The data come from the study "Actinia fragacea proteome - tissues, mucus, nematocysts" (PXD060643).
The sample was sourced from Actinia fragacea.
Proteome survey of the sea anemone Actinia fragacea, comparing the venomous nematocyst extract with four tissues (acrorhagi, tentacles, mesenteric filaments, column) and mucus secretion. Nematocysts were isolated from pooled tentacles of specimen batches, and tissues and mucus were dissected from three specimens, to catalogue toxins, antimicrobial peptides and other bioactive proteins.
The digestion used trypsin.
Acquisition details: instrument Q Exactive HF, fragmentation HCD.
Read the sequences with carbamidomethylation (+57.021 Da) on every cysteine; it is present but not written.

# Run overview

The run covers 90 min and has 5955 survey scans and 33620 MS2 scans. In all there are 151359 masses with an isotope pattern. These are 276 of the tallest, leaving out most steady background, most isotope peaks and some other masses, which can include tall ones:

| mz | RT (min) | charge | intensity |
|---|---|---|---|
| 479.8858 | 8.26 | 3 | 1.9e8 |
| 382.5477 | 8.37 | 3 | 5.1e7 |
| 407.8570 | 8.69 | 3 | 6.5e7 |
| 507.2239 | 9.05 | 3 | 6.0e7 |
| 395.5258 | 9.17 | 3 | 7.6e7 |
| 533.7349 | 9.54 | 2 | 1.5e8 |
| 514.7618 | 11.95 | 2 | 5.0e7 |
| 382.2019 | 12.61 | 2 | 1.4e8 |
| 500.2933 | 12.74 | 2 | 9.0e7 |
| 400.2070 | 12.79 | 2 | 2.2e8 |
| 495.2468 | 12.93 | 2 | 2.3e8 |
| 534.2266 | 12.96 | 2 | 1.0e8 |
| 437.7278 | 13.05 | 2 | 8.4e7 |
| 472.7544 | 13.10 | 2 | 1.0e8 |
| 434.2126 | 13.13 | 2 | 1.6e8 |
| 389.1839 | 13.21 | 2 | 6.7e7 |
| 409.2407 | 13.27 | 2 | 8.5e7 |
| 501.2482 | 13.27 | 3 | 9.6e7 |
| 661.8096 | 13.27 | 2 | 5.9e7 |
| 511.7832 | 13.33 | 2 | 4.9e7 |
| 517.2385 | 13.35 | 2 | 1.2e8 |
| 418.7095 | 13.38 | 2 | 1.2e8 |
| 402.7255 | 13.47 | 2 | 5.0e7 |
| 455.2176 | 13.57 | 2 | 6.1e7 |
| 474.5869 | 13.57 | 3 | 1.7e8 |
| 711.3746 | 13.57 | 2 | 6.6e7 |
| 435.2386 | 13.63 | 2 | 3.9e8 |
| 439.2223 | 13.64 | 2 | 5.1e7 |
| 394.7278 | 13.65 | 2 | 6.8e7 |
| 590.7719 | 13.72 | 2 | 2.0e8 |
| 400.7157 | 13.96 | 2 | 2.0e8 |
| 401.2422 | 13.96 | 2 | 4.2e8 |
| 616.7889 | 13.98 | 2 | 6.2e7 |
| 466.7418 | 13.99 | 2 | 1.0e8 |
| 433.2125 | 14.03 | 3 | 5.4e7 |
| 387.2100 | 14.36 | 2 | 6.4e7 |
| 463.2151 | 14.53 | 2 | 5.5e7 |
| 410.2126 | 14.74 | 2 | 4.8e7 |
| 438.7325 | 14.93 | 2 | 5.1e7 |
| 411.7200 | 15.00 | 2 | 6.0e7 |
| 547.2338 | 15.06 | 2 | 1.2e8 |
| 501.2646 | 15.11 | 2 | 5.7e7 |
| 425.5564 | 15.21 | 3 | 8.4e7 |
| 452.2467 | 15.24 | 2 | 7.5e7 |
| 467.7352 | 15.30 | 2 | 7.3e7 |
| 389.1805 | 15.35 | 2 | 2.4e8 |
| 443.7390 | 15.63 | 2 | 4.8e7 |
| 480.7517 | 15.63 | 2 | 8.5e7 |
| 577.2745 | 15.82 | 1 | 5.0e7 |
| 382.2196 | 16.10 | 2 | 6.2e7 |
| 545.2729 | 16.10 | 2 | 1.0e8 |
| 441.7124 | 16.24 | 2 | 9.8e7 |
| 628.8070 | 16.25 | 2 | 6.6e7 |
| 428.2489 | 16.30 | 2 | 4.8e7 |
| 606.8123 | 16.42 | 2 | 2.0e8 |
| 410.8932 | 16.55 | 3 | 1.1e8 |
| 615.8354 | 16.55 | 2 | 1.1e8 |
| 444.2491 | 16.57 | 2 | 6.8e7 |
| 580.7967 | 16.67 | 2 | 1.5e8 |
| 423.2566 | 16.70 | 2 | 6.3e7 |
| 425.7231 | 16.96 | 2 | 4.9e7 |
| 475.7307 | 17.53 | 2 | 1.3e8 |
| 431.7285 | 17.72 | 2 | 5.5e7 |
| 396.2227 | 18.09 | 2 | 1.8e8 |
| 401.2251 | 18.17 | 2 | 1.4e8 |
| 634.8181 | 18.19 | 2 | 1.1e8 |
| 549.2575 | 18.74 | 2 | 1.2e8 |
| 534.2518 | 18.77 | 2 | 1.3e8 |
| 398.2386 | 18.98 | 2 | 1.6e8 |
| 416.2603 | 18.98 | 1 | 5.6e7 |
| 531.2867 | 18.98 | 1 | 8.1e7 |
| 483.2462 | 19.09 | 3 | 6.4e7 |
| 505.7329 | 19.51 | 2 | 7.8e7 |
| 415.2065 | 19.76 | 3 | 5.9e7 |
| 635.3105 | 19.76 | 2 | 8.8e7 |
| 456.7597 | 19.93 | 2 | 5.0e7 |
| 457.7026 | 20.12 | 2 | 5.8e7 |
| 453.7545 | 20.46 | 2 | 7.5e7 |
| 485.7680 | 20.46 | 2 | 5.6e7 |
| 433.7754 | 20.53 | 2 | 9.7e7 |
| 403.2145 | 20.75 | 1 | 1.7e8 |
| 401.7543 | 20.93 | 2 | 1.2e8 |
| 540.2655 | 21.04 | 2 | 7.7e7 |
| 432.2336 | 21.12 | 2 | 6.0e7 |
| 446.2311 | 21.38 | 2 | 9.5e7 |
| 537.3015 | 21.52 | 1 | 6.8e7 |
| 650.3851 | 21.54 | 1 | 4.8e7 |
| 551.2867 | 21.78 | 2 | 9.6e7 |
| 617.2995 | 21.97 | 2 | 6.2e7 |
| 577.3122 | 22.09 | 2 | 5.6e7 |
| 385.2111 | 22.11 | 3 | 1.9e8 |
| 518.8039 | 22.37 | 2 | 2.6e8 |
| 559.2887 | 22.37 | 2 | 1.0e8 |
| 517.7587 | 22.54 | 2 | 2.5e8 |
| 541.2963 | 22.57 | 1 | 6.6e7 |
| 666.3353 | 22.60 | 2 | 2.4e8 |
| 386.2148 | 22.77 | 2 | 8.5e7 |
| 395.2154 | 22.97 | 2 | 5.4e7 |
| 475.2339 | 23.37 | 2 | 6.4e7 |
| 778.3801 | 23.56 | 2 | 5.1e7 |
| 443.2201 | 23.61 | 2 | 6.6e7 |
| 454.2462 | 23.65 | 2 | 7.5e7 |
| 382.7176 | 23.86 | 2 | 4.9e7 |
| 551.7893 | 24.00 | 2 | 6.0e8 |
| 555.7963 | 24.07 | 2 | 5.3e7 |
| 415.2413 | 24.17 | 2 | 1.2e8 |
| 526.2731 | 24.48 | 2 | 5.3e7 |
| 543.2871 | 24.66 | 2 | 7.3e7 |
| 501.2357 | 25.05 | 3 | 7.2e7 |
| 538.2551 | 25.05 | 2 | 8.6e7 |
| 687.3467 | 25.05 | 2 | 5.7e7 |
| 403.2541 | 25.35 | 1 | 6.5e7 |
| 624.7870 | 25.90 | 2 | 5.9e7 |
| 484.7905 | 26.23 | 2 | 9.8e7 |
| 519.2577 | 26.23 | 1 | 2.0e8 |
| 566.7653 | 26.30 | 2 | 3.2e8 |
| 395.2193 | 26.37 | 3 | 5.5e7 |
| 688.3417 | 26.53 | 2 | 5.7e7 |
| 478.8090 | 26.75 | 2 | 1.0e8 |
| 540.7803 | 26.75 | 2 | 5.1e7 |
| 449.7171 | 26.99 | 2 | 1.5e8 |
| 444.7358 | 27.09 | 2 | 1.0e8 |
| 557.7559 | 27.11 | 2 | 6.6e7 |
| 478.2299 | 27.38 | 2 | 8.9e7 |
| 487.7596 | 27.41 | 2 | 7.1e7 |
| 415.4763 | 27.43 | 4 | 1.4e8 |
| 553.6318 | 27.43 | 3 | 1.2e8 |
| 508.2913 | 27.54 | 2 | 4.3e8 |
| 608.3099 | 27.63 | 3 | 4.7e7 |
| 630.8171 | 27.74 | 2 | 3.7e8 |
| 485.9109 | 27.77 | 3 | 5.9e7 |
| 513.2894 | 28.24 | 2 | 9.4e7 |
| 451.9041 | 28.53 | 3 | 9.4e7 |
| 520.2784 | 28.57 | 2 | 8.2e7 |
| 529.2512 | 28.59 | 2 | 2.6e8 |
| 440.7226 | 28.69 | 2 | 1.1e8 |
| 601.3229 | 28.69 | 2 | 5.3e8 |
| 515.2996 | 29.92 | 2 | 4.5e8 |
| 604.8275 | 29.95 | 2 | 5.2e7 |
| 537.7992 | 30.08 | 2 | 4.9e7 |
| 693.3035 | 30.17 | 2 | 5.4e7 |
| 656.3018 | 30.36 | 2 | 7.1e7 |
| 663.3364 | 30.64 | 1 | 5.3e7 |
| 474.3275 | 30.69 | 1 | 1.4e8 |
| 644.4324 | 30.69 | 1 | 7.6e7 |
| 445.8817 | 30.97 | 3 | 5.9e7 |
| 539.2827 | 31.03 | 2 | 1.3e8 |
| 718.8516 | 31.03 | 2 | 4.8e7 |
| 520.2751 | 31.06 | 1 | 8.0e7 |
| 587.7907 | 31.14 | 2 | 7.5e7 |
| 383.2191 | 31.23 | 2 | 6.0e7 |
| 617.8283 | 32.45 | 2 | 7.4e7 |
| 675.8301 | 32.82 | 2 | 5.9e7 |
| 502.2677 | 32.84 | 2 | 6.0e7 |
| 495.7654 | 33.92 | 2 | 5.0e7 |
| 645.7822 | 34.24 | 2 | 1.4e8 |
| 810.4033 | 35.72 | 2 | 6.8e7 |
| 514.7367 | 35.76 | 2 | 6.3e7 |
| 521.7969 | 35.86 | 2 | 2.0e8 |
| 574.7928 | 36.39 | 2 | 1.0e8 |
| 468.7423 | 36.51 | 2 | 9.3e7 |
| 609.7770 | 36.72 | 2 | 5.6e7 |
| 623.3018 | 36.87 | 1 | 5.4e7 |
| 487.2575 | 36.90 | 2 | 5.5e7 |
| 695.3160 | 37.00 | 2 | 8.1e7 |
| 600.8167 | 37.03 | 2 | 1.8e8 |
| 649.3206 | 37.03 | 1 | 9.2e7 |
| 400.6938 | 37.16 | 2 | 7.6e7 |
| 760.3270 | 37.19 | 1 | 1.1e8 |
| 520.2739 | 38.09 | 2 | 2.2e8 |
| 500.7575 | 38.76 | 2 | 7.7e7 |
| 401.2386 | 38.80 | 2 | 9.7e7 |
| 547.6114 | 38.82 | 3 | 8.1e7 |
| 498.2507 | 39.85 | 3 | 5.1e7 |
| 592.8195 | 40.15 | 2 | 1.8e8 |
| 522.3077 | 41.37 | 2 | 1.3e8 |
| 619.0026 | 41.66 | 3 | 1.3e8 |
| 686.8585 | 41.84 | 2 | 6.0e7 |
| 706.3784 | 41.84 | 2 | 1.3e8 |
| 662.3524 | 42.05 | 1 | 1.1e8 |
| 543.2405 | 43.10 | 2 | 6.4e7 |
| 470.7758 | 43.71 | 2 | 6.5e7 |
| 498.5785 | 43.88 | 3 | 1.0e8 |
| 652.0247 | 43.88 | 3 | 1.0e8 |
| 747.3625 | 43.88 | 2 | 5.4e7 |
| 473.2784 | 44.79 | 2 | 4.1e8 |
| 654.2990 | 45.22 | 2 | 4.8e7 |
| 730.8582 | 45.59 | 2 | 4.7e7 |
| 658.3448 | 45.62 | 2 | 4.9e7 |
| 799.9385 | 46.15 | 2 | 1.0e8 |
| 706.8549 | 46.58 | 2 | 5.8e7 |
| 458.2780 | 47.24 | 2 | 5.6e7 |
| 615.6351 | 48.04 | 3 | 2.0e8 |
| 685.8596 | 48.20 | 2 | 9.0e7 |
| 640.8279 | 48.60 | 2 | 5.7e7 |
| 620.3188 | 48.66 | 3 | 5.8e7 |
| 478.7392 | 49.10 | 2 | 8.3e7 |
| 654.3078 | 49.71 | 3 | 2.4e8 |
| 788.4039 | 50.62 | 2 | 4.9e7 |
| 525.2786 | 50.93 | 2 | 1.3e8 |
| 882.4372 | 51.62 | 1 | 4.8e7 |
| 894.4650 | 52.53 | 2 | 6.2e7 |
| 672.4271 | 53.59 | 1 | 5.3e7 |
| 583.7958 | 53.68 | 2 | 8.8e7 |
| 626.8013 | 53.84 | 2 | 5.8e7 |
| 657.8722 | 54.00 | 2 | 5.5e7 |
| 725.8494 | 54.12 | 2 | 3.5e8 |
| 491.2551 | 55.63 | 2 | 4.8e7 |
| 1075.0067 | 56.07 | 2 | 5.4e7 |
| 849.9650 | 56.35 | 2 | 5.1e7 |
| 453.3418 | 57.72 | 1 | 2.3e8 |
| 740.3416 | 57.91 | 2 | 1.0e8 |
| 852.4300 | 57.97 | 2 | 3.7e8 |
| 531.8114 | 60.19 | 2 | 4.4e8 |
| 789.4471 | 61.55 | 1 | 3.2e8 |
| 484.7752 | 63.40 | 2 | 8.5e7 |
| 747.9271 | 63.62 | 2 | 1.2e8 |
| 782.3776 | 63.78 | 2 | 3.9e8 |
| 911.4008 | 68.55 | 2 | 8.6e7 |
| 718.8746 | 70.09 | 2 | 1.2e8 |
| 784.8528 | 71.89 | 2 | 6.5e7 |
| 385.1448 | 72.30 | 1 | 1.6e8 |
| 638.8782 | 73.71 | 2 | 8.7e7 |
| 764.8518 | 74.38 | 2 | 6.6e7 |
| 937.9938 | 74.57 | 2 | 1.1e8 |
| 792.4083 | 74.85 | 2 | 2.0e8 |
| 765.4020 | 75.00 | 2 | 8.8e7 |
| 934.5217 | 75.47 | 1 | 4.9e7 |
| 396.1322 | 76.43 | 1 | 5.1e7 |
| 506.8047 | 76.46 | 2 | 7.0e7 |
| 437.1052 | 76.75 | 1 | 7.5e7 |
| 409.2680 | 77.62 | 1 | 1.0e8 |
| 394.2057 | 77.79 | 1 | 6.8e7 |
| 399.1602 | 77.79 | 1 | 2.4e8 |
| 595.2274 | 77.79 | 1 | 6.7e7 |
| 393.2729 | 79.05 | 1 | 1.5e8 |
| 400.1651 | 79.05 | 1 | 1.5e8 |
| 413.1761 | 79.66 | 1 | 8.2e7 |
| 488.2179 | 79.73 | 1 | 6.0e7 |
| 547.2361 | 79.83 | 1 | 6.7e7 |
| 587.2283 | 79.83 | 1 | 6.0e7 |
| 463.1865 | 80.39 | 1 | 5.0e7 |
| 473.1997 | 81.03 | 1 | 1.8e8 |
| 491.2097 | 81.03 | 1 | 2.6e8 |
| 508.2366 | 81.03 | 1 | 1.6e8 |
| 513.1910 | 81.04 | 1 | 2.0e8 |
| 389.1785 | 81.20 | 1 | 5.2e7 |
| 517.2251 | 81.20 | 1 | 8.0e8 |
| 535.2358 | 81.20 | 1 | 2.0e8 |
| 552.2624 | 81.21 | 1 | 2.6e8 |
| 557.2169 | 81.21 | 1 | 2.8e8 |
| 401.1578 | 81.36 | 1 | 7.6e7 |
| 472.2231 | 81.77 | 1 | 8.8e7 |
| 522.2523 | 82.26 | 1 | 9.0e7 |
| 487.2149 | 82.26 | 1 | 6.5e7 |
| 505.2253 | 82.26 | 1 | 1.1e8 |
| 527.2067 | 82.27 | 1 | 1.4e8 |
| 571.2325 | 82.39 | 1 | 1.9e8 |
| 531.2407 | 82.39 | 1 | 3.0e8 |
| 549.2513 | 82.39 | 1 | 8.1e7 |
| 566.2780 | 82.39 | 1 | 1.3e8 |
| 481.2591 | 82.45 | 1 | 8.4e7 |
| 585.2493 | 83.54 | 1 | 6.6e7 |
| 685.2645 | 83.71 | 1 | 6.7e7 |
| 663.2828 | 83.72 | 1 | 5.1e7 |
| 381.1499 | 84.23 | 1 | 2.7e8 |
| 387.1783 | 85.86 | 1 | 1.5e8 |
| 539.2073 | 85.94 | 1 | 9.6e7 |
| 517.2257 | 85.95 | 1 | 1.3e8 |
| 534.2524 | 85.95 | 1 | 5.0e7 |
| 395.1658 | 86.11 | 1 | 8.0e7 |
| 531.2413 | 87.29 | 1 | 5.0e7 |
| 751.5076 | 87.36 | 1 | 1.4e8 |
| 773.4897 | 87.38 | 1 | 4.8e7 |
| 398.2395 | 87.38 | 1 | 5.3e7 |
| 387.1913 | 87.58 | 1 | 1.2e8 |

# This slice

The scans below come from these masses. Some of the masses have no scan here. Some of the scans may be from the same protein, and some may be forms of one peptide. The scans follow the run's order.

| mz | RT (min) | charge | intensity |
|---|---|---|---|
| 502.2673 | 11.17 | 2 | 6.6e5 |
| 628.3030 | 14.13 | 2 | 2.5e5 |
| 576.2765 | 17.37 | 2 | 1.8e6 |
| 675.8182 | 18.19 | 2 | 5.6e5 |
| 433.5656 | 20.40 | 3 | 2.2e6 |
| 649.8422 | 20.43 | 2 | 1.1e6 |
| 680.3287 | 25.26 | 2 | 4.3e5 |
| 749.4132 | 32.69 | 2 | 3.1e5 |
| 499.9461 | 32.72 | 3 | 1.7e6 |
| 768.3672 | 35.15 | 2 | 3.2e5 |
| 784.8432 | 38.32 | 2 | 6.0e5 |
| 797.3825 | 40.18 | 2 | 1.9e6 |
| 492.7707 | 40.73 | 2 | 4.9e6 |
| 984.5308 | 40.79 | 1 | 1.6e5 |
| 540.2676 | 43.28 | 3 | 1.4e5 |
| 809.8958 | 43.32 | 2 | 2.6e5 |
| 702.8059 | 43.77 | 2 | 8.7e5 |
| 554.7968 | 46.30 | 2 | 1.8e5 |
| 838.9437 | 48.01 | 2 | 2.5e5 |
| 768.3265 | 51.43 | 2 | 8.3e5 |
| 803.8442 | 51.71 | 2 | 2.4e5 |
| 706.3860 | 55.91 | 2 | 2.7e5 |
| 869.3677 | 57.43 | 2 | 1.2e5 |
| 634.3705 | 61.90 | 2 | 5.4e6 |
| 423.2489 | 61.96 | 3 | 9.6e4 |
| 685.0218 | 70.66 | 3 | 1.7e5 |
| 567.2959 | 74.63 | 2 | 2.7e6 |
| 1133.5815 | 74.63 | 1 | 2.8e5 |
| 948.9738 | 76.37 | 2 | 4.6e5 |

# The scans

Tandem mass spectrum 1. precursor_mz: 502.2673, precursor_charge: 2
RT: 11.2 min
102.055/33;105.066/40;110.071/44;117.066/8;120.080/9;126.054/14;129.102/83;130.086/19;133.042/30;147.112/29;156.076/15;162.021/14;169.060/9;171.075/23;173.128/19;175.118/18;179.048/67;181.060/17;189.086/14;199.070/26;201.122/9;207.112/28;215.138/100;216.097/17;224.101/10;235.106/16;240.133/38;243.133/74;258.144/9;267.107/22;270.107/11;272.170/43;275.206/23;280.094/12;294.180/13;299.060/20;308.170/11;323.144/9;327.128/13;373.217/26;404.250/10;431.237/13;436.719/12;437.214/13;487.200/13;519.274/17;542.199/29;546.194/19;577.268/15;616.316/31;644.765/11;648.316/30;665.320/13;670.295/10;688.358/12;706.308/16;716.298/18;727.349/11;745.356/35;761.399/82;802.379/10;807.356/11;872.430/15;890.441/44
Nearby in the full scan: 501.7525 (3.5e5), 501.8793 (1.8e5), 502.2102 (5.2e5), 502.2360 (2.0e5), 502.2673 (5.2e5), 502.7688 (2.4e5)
Likeliest peptide: IEIEDEKK - 99%
Labelled peaks: a2 = 215.14, y1-H2O = 129.10, y6 = 761.40, b2 = 243.13, y7 = 890.44, imm E = 102.06, y5 = 648.32, y1 = 147.11, y2 = 275.21, y1-NH3 = 130.09, y4 = 519.27, y7-H2O = 872.43, int EIED = 487.20, y7-NH3 2+ = 437.21, y7-H2O 2+ = 436.72, y3 = 404.25

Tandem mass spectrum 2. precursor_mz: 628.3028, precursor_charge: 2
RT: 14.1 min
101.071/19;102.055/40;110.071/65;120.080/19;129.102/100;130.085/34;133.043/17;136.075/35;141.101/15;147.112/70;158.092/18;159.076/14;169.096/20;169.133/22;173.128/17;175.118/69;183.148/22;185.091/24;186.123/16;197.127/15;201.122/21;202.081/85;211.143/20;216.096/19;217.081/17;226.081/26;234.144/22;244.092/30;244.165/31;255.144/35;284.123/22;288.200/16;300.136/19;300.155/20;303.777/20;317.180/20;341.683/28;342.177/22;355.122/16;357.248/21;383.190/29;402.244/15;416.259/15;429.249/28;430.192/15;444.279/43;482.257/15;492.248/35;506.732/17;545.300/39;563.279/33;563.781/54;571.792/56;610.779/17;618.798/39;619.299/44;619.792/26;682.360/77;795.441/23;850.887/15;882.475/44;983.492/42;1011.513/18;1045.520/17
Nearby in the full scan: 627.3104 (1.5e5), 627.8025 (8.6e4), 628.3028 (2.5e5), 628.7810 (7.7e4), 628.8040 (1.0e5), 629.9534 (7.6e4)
Likeliest peptide: ENESLHEQLR as its M+1 isotope - 90%
Labelled peaks: y5 = 682.36, y1 = 175.12, imm H = 110.07, y9 2+ iso1 = 563.78, y7 = 882.48, precursor-H2O 2+ iso1 = 619.30, a1 = 102.06, precursor-H2O 2+ = 618.80, y4 = 545.30, y9 2+ = 563.28, b2 = 244.09, y5 2+ = 341.68, b2-H2O = 226.08, y6 = 795.44, a2 = 216.10, imm Q = 101.07, y8 = 1011.51, y1-NH3 = 158.09, y2 = 288.20, b3-H2O = 355.12, y3 = 416.26

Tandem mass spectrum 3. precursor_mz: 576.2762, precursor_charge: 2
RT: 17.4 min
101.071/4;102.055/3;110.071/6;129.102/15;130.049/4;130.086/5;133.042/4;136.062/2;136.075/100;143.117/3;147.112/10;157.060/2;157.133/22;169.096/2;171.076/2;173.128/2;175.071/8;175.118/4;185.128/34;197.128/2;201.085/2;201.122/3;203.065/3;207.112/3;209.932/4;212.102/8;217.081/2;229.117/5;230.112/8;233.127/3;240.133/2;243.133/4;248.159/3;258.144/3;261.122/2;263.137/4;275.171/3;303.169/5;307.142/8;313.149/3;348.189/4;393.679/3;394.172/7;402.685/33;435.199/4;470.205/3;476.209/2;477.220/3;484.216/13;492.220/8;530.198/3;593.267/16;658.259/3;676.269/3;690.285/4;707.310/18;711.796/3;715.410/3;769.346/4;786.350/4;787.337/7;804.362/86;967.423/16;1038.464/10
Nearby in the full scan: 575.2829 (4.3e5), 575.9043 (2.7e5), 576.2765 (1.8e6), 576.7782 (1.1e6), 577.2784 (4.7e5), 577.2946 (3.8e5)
Likeliest peptide: IAYPNTGCQK - 99%
Labelled peaks: imm Y = 136.08, y7 = 804.36, b2 = 185.13, y7 2+ = 402.69, a2 = 157.13, y6 = 707.31, y5 = 593.27, y8 = 967.42, y1-H2O = 129.10, y8 2+ = 484.22, y1 = 147.11, y9 = 1038.46, int PN = 212.10, y4 = 492.22, y7-NH3 = 787.34, y7-NH3 2+ = 394.17, y1-NH3 = 130.09, y3 = 435.20, y7-H2O = 786.35, y6-NH3 = 690.29, imm Q = 101.07, imm C(cam) = 133.04, b3 = 348.19, int YP-CO = 233.13, int PNT = 313.15, y7-H2O 2+ = 393.68, int PNTGC = 530.20, int PNTGCQ = 658.26, y2-NH3 = 258.14, y2 = 275.17, int YPNT = 476.21, int YP = 261.12

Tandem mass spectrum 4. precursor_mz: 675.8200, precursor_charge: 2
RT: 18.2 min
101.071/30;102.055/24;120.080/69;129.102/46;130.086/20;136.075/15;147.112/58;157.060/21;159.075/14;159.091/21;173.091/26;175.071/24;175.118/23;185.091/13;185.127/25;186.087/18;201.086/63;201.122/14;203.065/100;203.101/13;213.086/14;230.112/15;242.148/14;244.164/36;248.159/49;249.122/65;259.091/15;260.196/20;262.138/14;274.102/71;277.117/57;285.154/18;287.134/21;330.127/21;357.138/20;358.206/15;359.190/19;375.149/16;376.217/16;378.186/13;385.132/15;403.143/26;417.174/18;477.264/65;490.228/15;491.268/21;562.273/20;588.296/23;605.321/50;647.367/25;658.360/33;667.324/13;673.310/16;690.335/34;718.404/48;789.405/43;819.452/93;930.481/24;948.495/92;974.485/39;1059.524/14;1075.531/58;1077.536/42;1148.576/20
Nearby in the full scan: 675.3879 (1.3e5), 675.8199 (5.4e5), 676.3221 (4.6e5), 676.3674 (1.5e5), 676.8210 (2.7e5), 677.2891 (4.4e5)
Likeliest peptide: SDAEETLQTQTK - 99%
Labelled peaks: b2 = 203.07, y7 = 819.45, y8 = 948.50, b3 = 274.10, y4 = 477.26, int AE = 201.09, y1 = 147.11, y5 = 605.32, y2 = 248.16, y6 = 718.40, y1-H2O = 129.10, y9 = 1077.54, imm Q = 101.07, int AE-CO = 173.09, b4 = 403.14, imm E = 102.06, a2 = 175.07, y8-H2O = 930.48, y5-NH3 = 588.30, int AEE = 330.13, y1-NH3 = 130.09, y10 = 1148.58, y3-NH3 = 359.19, a4 = 375.15, y3 = 376.22, y3-H2O = 358.21, b4-H2O = 385.13, int EE = 259.09, int QT = 230.11, int LQ = 242.15, y9-H2O = 1059.52

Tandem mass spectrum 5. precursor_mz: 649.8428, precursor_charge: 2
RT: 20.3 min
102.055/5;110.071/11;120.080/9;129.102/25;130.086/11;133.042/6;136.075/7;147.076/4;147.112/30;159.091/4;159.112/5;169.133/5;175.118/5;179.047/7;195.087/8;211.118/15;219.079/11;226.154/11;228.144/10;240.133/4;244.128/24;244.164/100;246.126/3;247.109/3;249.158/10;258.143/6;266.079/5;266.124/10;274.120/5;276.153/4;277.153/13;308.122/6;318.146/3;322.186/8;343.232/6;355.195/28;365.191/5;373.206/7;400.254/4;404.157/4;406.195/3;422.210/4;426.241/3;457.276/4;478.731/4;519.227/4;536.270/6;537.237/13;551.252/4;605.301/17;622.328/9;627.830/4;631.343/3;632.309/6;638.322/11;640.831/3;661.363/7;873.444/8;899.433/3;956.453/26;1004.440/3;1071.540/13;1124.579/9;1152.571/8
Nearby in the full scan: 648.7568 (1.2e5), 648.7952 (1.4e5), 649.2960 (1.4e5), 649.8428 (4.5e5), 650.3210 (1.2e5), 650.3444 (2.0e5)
Likeliest peptide: ARPTPDGFGGPVK - 99%
Labelled peaks: y1 = 147.11, b10 = 956.45, y1-H2O = 129.10, b2-NH3 = 211.12, y11 = 1071.54, y1-NH3 = 130.09, b6 = 638.32, b2 = 228.14, imm F = 120.08, a12 = 1124.58, b12 = 1152.57, y9 = 873.44, y7 = 661.36, y3 = 343.23, y11 2+ = 536.27, b10 2+ = 478.73, y5 = 457.28, y4 = 400.25, b9 = 899.43, b4 = 426.24, precursor-H2O 2+ = 640.83

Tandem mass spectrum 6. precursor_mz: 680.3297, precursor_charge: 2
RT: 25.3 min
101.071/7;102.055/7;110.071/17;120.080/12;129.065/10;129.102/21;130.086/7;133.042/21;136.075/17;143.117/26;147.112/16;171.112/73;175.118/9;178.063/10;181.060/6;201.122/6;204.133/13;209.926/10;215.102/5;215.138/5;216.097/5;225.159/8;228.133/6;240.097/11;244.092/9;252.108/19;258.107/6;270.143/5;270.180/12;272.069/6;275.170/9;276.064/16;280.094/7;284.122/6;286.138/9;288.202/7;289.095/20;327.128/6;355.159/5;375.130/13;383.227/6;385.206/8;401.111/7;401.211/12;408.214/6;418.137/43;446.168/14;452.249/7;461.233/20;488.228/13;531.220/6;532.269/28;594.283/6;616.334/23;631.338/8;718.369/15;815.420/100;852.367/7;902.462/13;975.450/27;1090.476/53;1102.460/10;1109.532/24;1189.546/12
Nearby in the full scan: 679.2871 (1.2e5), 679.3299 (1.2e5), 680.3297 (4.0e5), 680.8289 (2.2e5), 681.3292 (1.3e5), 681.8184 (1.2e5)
Likeliest peptide: VAVDCPSVAGEAGK - 99%
Labelled peaks: y9 = 815.42, b2 = 171.11, y11 = 1090.48, y6 = 532.27, y10 = 975.45, a2 = 143.12, imm C(cam) = 133.04, y1-H2O = 129.10, y5 = 461.23, int DC = 276.06, y1 = 147.11, y8 = 718.37, int AVDC = 446.17, y2 = 204.13, y10 2+ = 488.23, int VDC = 375.13, y12 = 1189.55, b3 = 270.18, int AGE-H2O = 240.10, int AG = 129.07, int AVD = 286.14, y3 = 275.17, y7 = 631.34, b4 = 385.21, int AG-CO = 101.07, y1-NH3 = 130.09, imm E = 102.06, int VAG = 228.13, y9 2+ = 408.21, int AGE = 258.11, int VD = 215.10

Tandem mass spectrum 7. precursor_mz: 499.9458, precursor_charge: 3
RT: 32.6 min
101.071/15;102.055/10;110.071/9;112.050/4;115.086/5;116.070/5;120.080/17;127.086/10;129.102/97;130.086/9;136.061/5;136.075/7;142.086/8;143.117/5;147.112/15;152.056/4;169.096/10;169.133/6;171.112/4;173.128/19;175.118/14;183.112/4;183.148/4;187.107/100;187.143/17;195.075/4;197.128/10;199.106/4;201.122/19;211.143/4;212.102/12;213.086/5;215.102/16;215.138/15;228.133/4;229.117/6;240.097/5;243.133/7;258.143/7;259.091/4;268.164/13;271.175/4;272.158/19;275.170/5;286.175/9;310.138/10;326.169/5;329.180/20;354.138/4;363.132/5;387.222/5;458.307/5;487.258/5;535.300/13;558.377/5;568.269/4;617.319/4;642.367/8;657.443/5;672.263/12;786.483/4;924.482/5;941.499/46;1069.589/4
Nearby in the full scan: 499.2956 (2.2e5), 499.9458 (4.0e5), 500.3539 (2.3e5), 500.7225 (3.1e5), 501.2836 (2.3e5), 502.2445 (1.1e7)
Likeliest peptide: DVTLKPNLNEVQK - 99%
Labelled peaks: a2 = 187.11, y1-H2O = 129.10, y8 = 941.50, b2 = 215.10, imm Q = 101.07, y1 = 147.11, y9 2+ = 535.30, imm E = 102.06, y1-NH3 = 130.09, y11 2+ = 642.37, y2-NH3 = 258.14, y2 = 275.17, y5 = 617.32, int PNLNE = 568.27, y9 = 1069.59

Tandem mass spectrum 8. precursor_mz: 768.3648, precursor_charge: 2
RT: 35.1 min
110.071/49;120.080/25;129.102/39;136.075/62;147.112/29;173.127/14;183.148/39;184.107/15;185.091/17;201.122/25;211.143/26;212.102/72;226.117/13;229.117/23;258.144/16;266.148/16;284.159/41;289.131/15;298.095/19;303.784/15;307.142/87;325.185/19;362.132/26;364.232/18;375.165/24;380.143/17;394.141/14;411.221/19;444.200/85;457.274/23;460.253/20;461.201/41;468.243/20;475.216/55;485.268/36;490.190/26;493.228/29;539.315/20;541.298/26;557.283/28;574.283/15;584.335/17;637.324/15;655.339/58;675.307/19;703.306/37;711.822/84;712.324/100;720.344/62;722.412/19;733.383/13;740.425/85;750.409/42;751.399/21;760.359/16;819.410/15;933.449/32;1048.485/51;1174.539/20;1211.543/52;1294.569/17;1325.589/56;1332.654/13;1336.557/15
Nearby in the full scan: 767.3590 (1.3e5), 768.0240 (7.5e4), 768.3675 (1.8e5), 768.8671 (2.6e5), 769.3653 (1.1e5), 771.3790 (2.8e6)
Likeliest peptide: LPNYDNVYLHCK - 99%
Labelled peaks: y11 2+ iso1 = 712.32, y2 = 307.14, y3 = 444.20, y11 2+ = 711.82, imm Y = 136.08, y5 = 720.34, y10 = 1325.59, y9 = 1211.54, y8 = 1048.49, imm H = 110.07, a2 = 183.15, y1-H2O = 129.10, y11-NH3 2+ = 703.31, y7 = 933.45, y1 = 147.11, y4 = 557.28, b2 = 211.14, int PNYD = 490.19, int PNY = 375.17, b3 = 325.19, y2-H2O = 289.13, y6 = 819.41

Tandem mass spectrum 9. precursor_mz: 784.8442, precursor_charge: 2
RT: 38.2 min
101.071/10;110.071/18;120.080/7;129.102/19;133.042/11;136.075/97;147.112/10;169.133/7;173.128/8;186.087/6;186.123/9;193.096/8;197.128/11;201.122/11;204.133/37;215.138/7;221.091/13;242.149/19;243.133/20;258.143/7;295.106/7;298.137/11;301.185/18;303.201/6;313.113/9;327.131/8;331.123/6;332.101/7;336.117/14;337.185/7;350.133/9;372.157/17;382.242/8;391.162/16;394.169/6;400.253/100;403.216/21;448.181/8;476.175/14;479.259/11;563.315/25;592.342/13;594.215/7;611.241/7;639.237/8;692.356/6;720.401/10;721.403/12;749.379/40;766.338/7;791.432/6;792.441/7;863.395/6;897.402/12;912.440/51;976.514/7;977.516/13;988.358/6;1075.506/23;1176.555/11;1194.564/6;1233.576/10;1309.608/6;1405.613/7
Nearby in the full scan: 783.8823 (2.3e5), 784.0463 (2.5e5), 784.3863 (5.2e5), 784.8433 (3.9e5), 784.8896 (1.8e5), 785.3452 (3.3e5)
Likeliest peptide: YGDGTYYGEYPVGK - 99%
Labelled peaks: y4 = 400.25, imm Y = 136.08, y8 = 912.44, y7 = 749.38, y2 = 204.13, y5 = 563.32, y9 = 1075.51, y1-H2O = 129.10, b5-H2O = 476.18, b3 = 336.12, b2 = 221.09, int PV = 197.13, y10 = 1176.56, y1 = 147.11, y11 = 1233.58, int YGE = 350.13, y2-H2O = 186.12, b6-H2O = 639.24, y4-H2O = 382.24, a2 = 193.10, int YY = 327.13, y13 = 1405.61, int PV-CO = 169.13, y3 = 303.20, b9-H2O = 988.36, int GDGT = 331.12, y6 = 692.36

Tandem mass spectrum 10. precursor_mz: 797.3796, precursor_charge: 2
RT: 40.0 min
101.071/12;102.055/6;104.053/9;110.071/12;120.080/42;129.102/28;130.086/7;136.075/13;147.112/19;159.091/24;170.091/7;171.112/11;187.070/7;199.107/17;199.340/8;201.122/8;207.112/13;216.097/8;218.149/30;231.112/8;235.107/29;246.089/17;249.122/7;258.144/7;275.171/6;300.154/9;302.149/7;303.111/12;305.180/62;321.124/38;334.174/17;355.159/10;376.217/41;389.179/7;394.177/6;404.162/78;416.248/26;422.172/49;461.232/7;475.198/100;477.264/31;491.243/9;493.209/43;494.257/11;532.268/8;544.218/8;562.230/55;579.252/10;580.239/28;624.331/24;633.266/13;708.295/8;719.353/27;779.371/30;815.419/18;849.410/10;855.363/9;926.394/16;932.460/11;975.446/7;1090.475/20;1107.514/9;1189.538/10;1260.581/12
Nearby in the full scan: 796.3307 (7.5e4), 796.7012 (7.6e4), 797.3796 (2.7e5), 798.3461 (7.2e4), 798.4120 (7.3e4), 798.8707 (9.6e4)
Relative to scan 6, the neutral mass is about 234.10 Da heavier. Shared peaks include that scan's y1, y3, y5, y6, y9, y10, y11 and y12.
Likeliest peptide: SFVAVDCPSVAGEAGK - 98%
Labelled peaks: imm F = 120.08, b2 = 235.11, y1-H2O = 129.10, y11 = 1090.48, y1 = 147.11, y9 = 815.42, b3 = 334.17, a2 = 207.11, y13 = 1260.58, y12 = 1189.54, y6 = 532.27, y10 = 975.45, y5 = 461.23, y1-NH3 = 130.09, y3-NH3 = 258.14, imm E = 102.06, y3 = 275.17

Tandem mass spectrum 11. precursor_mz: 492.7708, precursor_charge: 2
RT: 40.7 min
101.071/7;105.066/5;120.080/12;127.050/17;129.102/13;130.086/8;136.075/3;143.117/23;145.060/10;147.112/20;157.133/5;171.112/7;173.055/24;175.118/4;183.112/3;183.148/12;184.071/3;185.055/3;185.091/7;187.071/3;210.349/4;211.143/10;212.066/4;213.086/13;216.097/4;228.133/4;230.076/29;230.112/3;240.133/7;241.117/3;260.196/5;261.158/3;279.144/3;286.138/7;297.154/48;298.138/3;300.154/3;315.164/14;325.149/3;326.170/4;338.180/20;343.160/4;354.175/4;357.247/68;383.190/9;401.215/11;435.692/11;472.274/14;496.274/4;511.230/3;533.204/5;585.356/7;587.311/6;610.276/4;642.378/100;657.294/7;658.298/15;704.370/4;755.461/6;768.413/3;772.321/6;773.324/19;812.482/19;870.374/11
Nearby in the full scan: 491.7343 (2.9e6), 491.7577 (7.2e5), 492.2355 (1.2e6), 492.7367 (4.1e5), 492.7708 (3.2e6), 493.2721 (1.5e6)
Likeliest peptide: GDGLGLDPIK - 99%
Labelled peaks: y6 = 642.38, y3 = 357.25, b3 = 230.08, b2 = 173.06, int GL-CO = 143.12, y1 = 147.11, y8 = 812.48, y4 = 472.27, a4 = 315.16, int DP = 213.09, y1-H2O = 129.10, int PI-CO = 183.15, int PI = 211.14, a2 = 145.06, int GLDP = 383.19, y1-NH3 = 130.09, y5 = 585.36, int GL = 171.11, int DP-CO = 185.09, int DGL = 286.14, y7 = 755.46, y2 = 260.20, int GLG = 228.13, int LDP = 326.17, b7-H2O = 610.28, b3-H2O = 212.07, b4 = 343.16, b4-H2O = 325.15

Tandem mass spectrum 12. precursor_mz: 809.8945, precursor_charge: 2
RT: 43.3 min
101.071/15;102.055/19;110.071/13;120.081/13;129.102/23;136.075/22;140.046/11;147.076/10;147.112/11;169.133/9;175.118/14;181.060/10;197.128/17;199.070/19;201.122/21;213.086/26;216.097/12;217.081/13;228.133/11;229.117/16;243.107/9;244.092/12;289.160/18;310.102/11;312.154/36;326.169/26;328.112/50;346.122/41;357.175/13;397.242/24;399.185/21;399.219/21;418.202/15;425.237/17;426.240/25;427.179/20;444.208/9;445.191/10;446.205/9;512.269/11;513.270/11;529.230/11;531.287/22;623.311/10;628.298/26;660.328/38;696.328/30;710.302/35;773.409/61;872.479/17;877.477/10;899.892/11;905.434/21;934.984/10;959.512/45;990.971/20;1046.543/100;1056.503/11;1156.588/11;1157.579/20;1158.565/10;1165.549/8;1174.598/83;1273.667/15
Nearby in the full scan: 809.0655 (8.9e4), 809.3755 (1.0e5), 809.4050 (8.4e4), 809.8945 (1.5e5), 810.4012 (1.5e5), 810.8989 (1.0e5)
Likeliest peptide: ESEVQSSVIELENR - 99%
Labelled peaks: y9 = 1046.54, y10 = 1174.60, y6 = 773.41, b3-H2O = 328.11, y8 = 959.51, b3 = 346.12, y5 = 660.33, y4 = 531.29, int EV-CO = 201.12, y10-NH3 = 1157.58, b4-H2O = 427.18, b2-H2O = 199.07, a1 = 102.06, y2 = 289.16, y7 = 872.48, int EV = 229.12, y11 = 1273.67, imm Q = 101.07, y3 = 418.20, y1 = 175.12, b2 = 217.08, int EVQ = 357.18, int QS = 216.10, int EN = 244.09, y4-H2O = 513.27, int VQ = 228.13, y10-H2O = 1156.59, b4 = 445.19, int SEVQ = 444.21

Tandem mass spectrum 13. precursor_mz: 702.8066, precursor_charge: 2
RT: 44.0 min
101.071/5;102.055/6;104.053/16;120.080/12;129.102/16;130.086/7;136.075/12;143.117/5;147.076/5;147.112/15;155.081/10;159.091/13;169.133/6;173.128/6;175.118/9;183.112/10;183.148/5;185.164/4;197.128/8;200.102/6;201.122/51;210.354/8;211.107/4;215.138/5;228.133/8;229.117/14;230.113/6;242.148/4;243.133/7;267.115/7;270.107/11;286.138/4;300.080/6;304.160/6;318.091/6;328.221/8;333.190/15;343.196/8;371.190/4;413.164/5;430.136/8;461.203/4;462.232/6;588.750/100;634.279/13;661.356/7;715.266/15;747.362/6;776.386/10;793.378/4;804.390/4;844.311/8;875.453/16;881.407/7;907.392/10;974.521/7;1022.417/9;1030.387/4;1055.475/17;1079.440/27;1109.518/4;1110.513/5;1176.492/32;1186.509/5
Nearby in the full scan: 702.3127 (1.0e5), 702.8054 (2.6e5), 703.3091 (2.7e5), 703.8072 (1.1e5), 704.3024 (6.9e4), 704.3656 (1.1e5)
Likeliest peptide: EVPGDCLGDEWK - 99%
Labelled peaks: y10 2+ = 588.75, a2 = 201.12, y10 = 1176.49, y9 = 1079.44, y1-H2O = 129.10, y1 = 147.11, y2 = 333.19, b2 = 229.12, y5 = 634.28, imm W = 159.09, int PGD = 270.11, int PG = 155.08, y7 = 907.39, y8 = 1022.42, int VP = 197.13, int PGDC = 430.14, y1-NH3 = 130.09, a1 = 102.06, y3 = 462.23, int VP-CO = 169.13, y6 = 747.36, b2-H2O = 211.11, int LGD = 286.14

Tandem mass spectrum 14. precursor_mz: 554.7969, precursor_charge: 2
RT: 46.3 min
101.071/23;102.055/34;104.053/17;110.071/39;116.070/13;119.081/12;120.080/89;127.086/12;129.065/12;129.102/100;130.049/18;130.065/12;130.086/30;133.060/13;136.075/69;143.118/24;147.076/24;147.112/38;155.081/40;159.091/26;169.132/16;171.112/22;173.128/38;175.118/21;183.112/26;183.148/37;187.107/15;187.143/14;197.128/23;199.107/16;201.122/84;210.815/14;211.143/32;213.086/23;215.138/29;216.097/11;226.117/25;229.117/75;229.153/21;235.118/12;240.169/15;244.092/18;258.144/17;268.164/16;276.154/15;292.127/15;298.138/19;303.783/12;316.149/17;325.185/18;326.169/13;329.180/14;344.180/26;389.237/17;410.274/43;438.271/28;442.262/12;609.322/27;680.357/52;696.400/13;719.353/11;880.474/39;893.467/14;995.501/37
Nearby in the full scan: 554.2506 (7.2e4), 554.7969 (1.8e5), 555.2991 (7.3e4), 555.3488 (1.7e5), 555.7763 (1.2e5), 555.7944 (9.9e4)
Likeliest peptide: IDSIAGYLEK - 99%
Labelled peaks: y1-H2O = 129.10, a2 = 201.12, b2 = 229.12, imm Y = 136.08, y6 = 680.36, y8 = 880.47, y1 = 147.11, y9 = 995.50, imm E = 102.06, y1-NH3 = 130.09, y5 = 609.32, b3-H2O = 298.14, y2-H2O = 258.14, y3 = 389.24, b3 = 316.15, int AGY = 292.13, y2 = 276.15, int SIAG = 329.18

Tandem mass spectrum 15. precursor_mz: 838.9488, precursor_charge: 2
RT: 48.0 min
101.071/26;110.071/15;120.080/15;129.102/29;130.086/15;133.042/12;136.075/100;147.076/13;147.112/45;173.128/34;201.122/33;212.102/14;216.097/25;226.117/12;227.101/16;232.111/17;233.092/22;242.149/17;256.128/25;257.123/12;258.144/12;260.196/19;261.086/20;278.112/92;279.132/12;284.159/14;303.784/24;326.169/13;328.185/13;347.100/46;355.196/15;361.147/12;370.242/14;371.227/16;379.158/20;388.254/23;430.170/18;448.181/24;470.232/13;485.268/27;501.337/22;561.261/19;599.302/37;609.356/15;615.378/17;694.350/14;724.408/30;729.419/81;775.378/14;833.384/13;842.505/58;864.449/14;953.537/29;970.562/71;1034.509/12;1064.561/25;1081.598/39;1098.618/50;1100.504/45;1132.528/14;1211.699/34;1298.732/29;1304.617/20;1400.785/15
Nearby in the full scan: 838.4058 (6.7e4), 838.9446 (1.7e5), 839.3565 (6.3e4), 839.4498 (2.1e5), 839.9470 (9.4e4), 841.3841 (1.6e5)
Likeliest peptide: YNTSLQQINNLQIK - 99%
Labelled peaks: imm Y = 136.08, b2 = 278.11, y6 = 729.42, y8 = 970.56, y7 = 842.51, y9 = 1098.62, y1 = 147.11, y9-NH3 = 1081.60, y10 = 1211.70, int SL-CO = 173.13, int SL = 201.12, y11 = 1298.73, y8-NH3 = 953.54, y1-H2O = 129.10, imm Q = 101.07, int NT = 216.10, b4-H2O = 448.18, y3 = 388.25, y4 = 501.34, b2-NH3 = 261.09, b3 = 379.16, y2 = 260.20, b5-H2O = 561.26, int LQ = 242.15, y5 = 615.38, y3-NH3 = 371.23, y1-NH3 = 130.09, y3-H2O = 370.24, int QINN = 470.23, b3-H2O = 361.15, int QQ = 257.12

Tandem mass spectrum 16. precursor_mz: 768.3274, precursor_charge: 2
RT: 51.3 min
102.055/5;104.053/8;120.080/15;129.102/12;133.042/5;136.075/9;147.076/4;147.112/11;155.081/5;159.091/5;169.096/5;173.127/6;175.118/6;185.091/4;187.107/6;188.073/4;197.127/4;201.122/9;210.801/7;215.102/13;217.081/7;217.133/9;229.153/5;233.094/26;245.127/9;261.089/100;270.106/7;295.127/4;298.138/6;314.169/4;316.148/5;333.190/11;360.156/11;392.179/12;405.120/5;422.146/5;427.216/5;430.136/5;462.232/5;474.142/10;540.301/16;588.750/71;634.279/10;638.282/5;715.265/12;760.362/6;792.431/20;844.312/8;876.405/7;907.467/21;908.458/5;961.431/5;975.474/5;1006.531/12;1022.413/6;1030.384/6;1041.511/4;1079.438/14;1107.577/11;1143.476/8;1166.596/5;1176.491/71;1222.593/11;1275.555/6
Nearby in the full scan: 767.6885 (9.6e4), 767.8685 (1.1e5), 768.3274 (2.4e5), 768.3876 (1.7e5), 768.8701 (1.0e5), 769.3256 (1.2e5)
Against scan 13, this peptide measures about 131.04 Da heavier. The peaks in common include scan 13's y1, y2, y3, y5, y8, y9, y10 and y10 2+. Shifted by that mass: scan 13's b2 to 360.16 (b3 here).
Likeliest peptide: MEVPGDCLGDEWK - 99%
Labelled peaks: b2 = 261.09, y10 = 1176.49, y10 2+ = 588.75, a2 = 233.09, y9 = 1079.44, y1-H2O = 129.10, b3 = 360.16, y2 = 333.19, y1 = 147.11, y5 = 634.28, imm M = 104.05, int PGD = 270.11, y8 = 1022.41, y11 = 1275.56, int PGDC = 430.14, imm E = 102.06, imm W = 159.09, int PG = 155.08, imm C(cam) = 133.04, y11 2+ = 638.28, y3 = 462.23, int VP = 197.13

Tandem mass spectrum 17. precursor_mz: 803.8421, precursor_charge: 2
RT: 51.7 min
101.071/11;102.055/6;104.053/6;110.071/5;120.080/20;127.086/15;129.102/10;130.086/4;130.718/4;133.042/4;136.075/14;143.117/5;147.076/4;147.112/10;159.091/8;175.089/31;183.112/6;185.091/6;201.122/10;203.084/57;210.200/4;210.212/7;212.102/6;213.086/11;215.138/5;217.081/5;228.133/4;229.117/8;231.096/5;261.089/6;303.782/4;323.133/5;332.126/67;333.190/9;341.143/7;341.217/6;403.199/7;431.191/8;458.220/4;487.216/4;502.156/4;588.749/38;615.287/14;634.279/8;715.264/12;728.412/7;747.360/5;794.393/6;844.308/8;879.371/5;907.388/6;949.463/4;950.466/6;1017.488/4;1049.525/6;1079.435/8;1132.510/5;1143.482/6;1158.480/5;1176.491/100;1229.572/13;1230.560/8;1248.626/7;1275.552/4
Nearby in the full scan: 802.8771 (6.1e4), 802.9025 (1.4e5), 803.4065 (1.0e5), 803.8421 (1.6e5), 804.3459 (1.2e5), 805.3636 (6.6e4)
Compared with scan 16, the neutral mass is about 71.03 Da heavier. Shared peaks include that scan's y1, y2, y5, y9, y10, y10 2+ and y11. Moved by the same mass: that scan's b2 to 332.13 (b3 here), b3 to 431.19 (b4 here).
Likeliest peptide: AMEVPGDCLGDEWK - 99%
Labelled peaks: y10 = 1176.49, b3 = 332.13, b2 = 203.08, y10 2+ = 588.75, a2 = 175.09, int EV-CO = 201.12, y1 = 147.11, y1-H2O = 129.10, y2 = 333.19, y5 = 634.28, int EV = 229.12, b4 = 431.19, y9 = 1079.44, imm W = 159.09, a4 = 403.20, y7 = 907.39, imm E = 102.06, int ME = 261.09, imm M = 104.05, y10-H2O = 1158.48, y6 = 747.36, y1-NH3 = 130.09, y11 = 1275.55, imm C(cam) = 133.04

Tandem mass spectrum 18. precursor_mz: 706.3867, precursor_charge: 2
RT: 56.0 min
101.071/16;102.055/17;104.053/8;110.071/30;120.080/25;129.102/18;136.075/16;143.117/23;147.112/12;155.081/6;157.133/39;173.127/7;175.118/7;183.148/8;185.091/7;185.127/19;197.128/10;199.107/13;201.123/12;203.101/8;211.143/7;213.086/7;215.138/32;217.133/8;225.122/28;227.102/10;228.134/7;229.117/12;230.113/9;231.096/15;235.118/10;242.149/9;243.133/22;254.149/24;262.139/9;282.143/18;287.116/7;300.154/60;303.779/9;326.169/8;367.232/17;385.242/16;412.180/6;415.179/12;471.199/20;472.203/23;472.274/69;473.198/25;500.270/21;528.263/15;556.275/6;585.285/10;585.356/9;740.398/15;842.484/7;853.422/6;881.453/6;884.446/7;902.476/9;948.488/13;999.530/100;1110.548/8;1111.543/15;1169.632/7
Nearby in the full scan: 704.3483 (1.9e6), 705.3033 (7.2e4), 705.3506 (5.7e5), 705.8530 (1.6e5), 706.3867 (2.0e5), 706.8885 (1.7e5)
Likeliest peptide: ELGIPTSEIPLDK - 99%
Labelled peaks: y9 = 999.53, y4 = 472.27, b3 = 300.15, a2 = 215.14, b2-H2O = 225.12, b2 = 243.13, y9 2+ = 500.27, y1-H2O = 129.10, b3-H2O = 282.14, a1 = 102.06, int PTSEI = 528.26, y1 = 147.11, int PTSE = 415.18, y8 = 902.48, y2 = 262.14, y5 = 585.36, int PLD = 326.17, y11 = 1169.63

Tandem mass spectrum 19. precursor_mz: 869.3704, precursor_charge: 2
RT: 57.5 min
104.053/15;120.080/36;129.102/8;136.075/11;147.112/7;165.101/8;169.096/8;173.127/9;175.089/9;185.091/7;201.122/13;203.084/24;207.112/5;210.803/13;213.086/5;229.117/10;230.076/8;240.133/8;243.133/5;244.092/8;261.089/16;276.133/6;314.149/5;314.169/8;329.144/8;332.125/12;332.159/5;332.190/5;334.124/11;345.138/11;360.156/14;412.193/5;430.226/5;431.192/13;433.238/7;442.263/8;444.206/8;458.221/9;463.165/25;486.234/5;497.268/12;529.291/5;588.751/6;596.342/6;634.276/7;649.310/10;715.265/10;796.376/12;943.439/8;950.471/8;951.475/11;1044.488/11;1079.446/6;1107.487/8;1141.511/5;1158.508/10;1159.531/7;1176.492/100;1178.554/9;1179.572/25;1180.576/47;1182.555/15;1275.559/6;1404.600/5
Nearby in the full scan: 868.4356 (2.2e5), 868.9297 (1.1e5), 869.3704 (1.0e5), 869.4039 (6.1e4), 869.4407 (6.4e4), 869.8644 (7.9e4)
Relative to scan 17, the neutral mass is about 131.06 Da heavier. Recurring here: that scan's y1, y5, y9, y10, y10 2+ and y11.
Likeliest peptide: MAMEVPGDCLGDEWK - 90%
Labelled peaks: y10 = 1176.49, b4 = 463.17, b2 = 203.08, imm M = 104.05, int MEV = 360.16, int AMEV = 431.19, int AME = 332.13, b3 = 334.12, a2 = 175.09, y1-H2O = 129.10, y1 = 147.11, y5 = 634.28, y10 2+ = 588.75, y11 = 1275.56, y9 = 1079.45, y12 = 1404.60

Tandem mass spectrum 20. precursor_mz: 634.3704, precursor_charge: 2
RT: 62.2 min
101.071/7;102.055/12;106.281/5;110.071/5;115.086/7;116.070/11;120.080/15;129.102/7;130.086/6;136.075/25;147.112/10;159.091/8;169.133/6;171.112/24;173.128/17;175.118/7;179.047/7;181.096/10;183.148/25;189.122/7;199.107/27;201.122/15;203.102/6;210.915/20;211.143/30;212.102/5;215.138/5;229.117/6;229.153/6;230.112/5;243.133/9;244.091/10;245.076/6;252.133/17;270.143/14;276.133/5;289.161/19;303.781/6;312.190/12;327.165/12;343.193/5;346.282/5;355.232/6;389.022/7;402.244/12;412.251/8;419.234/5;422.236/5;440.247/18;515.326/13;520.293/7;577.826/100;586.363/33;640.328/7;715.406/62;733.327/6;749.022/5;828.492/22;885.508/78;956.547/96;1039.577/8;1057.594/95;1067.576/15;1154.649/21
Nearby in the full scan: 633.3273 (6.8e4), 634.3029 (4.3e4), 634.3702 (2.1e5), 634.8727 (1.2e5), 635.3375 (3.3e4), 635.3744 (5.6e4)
Likeliest peptide: IPTAGLEALIGGR - 99%
Labelled peaks: y12 2+ = 577.83, y10 = 956.55, y11 = 1057.59, y9 = 885.51, y7 = 715.41, y6 = 586.36, b2 = 211.14, int PT = 199.11, a2 = 183.15, int GL = 171.11, y8 = 828.49, y12 = 1154.65, y3 = 289.16, b5 = 440.25, int PTA-H2O = 252.13, int PTA = 270.14, y5 = 515.33, int PTAG = 327.17, y4 = 402.24, imm E = 102.06, b3 = 312.19, int PT-H2O = 181.10, int LE = 243.13, a5 = 412.25, y11-H2O = 1039.58, y1 = 175.12, y11-H2O 2+ = 520.29, int ALIG = 355.23, int LE-CO = 215.14, int TAG = 230.11, int TAG-H2O = 212.10, int TAGL = 343.19, b5-H2O = 422.24

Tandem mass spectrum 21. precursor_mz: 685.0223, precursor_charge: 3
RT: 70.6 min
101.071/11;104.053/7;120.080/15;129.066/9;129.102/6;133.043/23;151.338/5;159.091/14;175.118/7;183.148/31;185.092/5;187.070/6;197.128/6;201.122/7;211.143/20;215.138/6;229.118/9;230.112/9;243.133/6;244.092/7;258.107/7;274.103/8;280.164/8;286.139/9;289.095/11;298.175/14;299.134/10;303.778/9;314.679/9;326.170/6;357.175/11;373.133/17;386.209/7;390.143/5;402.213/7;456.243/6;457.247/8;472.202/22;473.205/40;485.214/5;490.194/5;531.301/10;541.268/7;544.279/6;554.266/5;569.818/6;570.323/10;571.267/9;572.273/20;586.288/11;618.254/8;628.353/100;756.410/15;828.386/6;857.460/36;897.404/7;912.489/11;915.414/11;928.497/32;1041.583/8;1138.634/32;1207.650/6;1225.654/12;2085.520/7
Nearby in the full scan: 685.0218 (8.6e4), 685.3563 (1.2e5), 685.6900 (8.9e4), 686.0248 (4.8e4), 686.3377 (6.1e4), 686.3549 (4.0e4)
Likeliest peptide: GACTLDPLSPLATQPGWIR - 99%
Labelled peaks: y5 = 628.35, y7 = 857.46, y10 = 1138.63, y8 = 928.50, int PL-CO = 183.15, imm C(cam) = 133.04, int PL = 211.14, y6 = 756.41, int PLS = 298.18, imm W = 159.09, y11 = 1225.65, b3 = 289.10, b9 = 915.41, a2 = 101.07, y4 = 531.30, int TQ = 230.11, int LD = 229.12, b2 = 129.07, y5 2+ = 314.68, b6 = 618.25, int PLS-H2O = 280.16, y9 = 1041.58, b9-H2O = 897.40, y1 = 175.12, int LS = 201.12, int LDP = 326.17, int TL = 215.14, int TL-H2O = 197.13, y8-NH3 2+ = 456.24, y10 2+ = 569.82, b8 = 828.39, y11-H2O = 1207.65, b5-H2O = 485.21, int CTLD = 490.19, b4 = 390.14, int SP = 185.09

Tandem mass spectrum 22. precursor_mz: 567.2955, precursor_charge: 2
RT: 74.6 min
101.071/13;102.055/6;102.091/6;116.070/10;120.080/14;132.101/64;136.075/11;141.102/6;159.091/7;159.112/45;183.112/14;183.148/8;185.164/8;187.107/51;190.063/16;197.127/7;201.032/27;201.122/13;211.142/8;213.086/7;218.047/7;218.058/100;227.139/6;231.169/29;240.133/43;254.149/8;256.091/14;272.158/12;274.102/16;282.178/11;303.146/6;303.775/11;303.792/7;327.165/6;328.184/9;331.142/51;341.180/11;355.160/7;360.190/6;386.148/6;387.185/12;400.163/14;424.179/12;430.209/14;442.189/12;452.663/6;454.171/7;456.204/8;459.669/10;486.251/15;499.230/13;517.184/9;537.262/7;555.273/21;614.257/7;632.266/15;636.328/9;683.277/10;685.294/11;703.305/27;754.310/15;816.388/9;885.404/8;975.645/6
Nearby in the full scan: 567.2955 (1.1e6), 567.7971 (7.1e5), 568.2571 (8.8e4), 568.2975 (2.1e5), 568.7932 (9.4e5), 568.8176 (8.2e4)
Likeliest peptide: GCIVDSALSVL - 99%
Labelled peaks: b2 = 218.06, y1 = 132.10, b3 = 331.14, y2 = 231.17, b7 = 703.31, a2 = 190.06, int DSA = 274.10, b6 = 632.27, int DSA-H2O = 256.09, b4 = 430.21, int SAL = 272.16, int DSAL = 387.19, b7-H2O = 685.29, int IVD = 328.18, b8 = 816.39, int SAL-H2O = 254.15, b9-H2O = 885.40, b6-H2O = 614.26, a3 = 303.15

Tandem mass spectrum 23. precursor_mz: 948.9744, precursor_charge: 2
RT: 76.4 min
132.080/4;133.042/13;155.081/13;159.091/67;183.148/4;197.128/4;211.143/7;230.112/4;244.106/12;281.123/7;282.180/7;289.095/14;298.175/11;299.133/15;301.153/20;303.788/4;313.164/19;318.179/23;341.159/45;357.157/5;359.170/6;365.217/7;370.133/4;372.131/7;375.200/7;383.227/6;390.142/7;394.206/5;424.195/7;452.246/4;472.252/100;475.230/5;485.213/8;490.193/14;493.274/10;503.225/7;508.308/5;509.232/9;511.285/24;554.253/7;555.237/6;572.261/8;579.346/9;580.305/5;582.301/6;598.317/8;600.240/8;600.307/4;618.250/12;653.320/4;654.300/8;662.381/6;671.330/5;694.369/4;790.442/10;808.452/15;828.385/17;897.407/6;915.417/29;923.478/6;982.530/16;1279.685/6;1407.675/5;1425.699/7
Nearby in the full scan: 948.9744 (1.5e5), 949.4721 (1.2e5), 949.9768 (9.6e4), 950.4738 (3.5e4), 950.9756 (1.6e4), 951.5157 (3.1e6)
Against scan 21, the neutral mass is about 156.11 Da lighter. Shared peaks include that scan's b3, b4, b6, b8 and b9. Moved by the same mass: scan 21's y4 to 375.20 (y3 here), y5 to 472.25 (y4 here), y6 to 600.31 (y5 here), y10 to 982.53 (y9 here).
Likeliest peptide: GACTLDPLSPLATQPGWI - 99%
Labelled peaks: y4 = 472.25, imm W = 159.09, int PGW = 341.16, b9 = 915.42, int PLATQ = 511.29, y2 = 318.18, b8 = 828.39, y9 = 982.53, b3 = 289.10, int CTLD = 490.19, imm C(cam) = 133.04, int PG = 155.08, b6 = 618.25, int GW = 244.11, int PLS = 298.18, int PLSPLA = 579.35, b6-H2O = 600.24, b5-H2O = 485.21, int PL = 211.14, int PLA = 282.18, b5 = 503.23, b4 = 390.14, y3 = 375.20, b14 = 1425.70, b4-H2O = 372.13, b9-H2O = 897.41, int PLAT = 383.23, y12 = 1279.69, a5 = 475.23, b14-H2O = 1407.68, int PLSPL = 508.31, int PL-CO = 183.15, y5 = 600.31, int TQ = 230.11

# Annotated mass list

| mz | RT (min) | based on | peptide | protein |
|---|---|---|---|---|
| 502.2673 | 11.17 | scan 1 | IEIEDEKK | 40S ribosomal protein S6 (A0A6P8HP05) |
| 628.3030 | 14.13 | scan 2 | ENESLHEQLR as its M+1 isotope | Centromere protein F-like (A0A6P8HXC6) |
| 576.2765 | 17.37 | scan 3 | IAYPNTGCQK | 40S ribosomal protein S6 (A0A6P8HP05) |
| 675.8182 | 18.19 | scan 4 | SDAEETLQTQTK | Early endosome antigen 1-like (A0A6P8IUA8) |
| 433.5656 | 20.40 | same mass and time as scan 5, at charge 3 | ARPTPDGFGGPVK | Sushi, von Willebrand factor type A, EGF and pentraxin domain-containing protein 1-like (A0A6P8HQJ2) |
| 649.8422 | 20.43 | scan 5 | ARPTPDGFGGPVK | Sushi, von Willebrand factor type A, EGF and pentraxin domain-containing protein 1-like (A0A6P8HQJ2) |
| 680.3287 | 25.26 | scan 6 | VAVDCPSVAGEAGK | Uncharacterized protein LOC116306272 (A0A6P8IXM4) |
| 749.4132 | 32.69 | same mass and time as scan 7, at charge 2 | DVTLKPNLNEVQK | isopentenyl-diphosphate Delta-isomerase (A0A6P8IMK7) |
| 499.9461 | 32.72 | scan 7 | DVTLKPNLNEVQK | isopentenyl-diphosphate Delta-isomerase (A0A6P8IMK7) |
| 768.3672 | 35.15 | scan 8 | LPNYDNVYLHCK | ZP domain-containing protein-like (A0A6P8IIX3) |
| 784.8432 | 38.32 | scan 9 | YGDGTYYGEYPVGK | Uncharacterized protein LOC116306272 (A0A6P8IXM4) |
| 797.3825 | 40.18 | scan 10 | SFVAVDCPSVAGEAGK | Uncharacterized protein LOC116306272 (A0A6P8IXM4) |
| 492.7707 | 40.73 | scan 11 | GDGLGLDPIK | Uncharacterized protein LOC116306272 (A0A6P8IXM4) |
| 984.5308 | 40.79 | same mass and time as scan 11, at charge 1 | GDGLGLDPIK | Uncharacterized protein LOC116306272 (A0A6P8IXM4) |
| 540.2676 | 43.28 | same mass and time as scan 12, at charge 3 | ESEVQSSVIELENR | Early endosome antigen 1-like (A0A6P8IUA8) |
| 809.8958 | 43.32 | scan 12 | ESEVQSSVIELENR | Early endosome antigen 1-like (A0A6P8IUA8) |
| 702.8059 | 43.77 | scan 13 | EVPGDCLGDEWK | 40S ribosomal protein S6 (A0A6P8HP05) |
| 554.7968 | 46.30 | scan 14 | IDSIAGYLEK | Centromere protein F-like (A0A6P8HXC6) |
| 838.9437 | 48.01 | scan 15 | YNTSLQQINNLQIK | Early endosome antigen 1-like (A0A6P8IUA8) |
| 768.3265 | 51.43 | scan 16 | MEVPGDCLGDEWK | 40S ribosomal protein S6 (A0A6P8HP05) |
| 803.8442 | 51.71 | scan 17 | AMEVPGDCLGDEWK | 40S ribosomal protein S6 (A0A6P8HP05) |
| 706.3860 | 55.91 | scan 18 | ELGIPTSEIPLDK | isopentenyl-diphosphate Delta-isomerase (A0A6P8IMK7) |
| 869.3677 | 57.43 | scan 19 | MAMEVPGDCLGDEWK | 40S ribosomal protein S6 (A0A6P8HP05) |
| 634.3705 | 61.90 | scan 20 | IPTAGLEALIGGR | Uncharacterized protein LOC116306272 (A0A6P8IXM4) |
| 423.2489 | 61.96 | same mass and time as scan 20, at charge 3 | IPTAGLEALIGGR | Uncharacterized protein LOC116306272 (A0A6P8IXM4) |
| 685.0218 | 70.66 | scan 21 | GACTLDPLSPLATQPGWIR | Uncharacterized protein LOC116306272 (A0A6P8IXM4) |
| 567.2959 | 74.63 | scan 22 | GCIVDSALSVL | 40S ribosomal protein S6 (A0A6P8HP05) |
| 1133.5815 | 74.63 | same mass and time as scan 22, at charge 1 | GCIVDSALSVL | 40S ribosomal protein S6 (A0A6P8HP05) |
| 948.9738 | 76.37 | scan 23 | GACTLDPLSPLATQPGWI | Uncharacterized protein LOC116306272 (A0A6P8IXM4) |

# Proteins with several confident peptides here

- Scans 1, 3, 13, 16, 17, 19 and 22: 7 peptides of 40S ribosomal protein S6 (LOC116294612, A0A6P8HP05, Actinia tenebrosa). These scans cover residues 5-14, 16-23, 32-46 and 99-109 of its 245 residues.
- Scans 2 and 14: 2 peptides of Centromere protein F-like (LOC116296162, A0A6P8HXC6, Actinia tenebrosa). These scans cover residues 379-388 and 664-673 of its 1054 residues.
- Scans 4, 12 and 15: 3 peptides of Early endosome antigen 1-like (LOC116305142, A0A6P8IUA8, Actinia tenebrosa). These scans cover residues 355-368, 534-545 and 664-677 of its 963 residues.
- Scans 6, 9, 10, 11, 20, 21 and 23: 7 peptides of Uncharacterized protein LOC116306272 (LOC116306272, A0A6P8IXM4, Actinia tenebrosa). These scans cover residues 43-75, 99-108, 141-156 and 178-190 of its 376 residues.
- Scans 7 and 18: 2 peptides of isopentenyl-diphosphate Delta-isomerase (LOC116302803, A0A6P8IMK7, Actinia tenebrosa). These scans cover residues 147-159 and 190-202 of its 261 residues.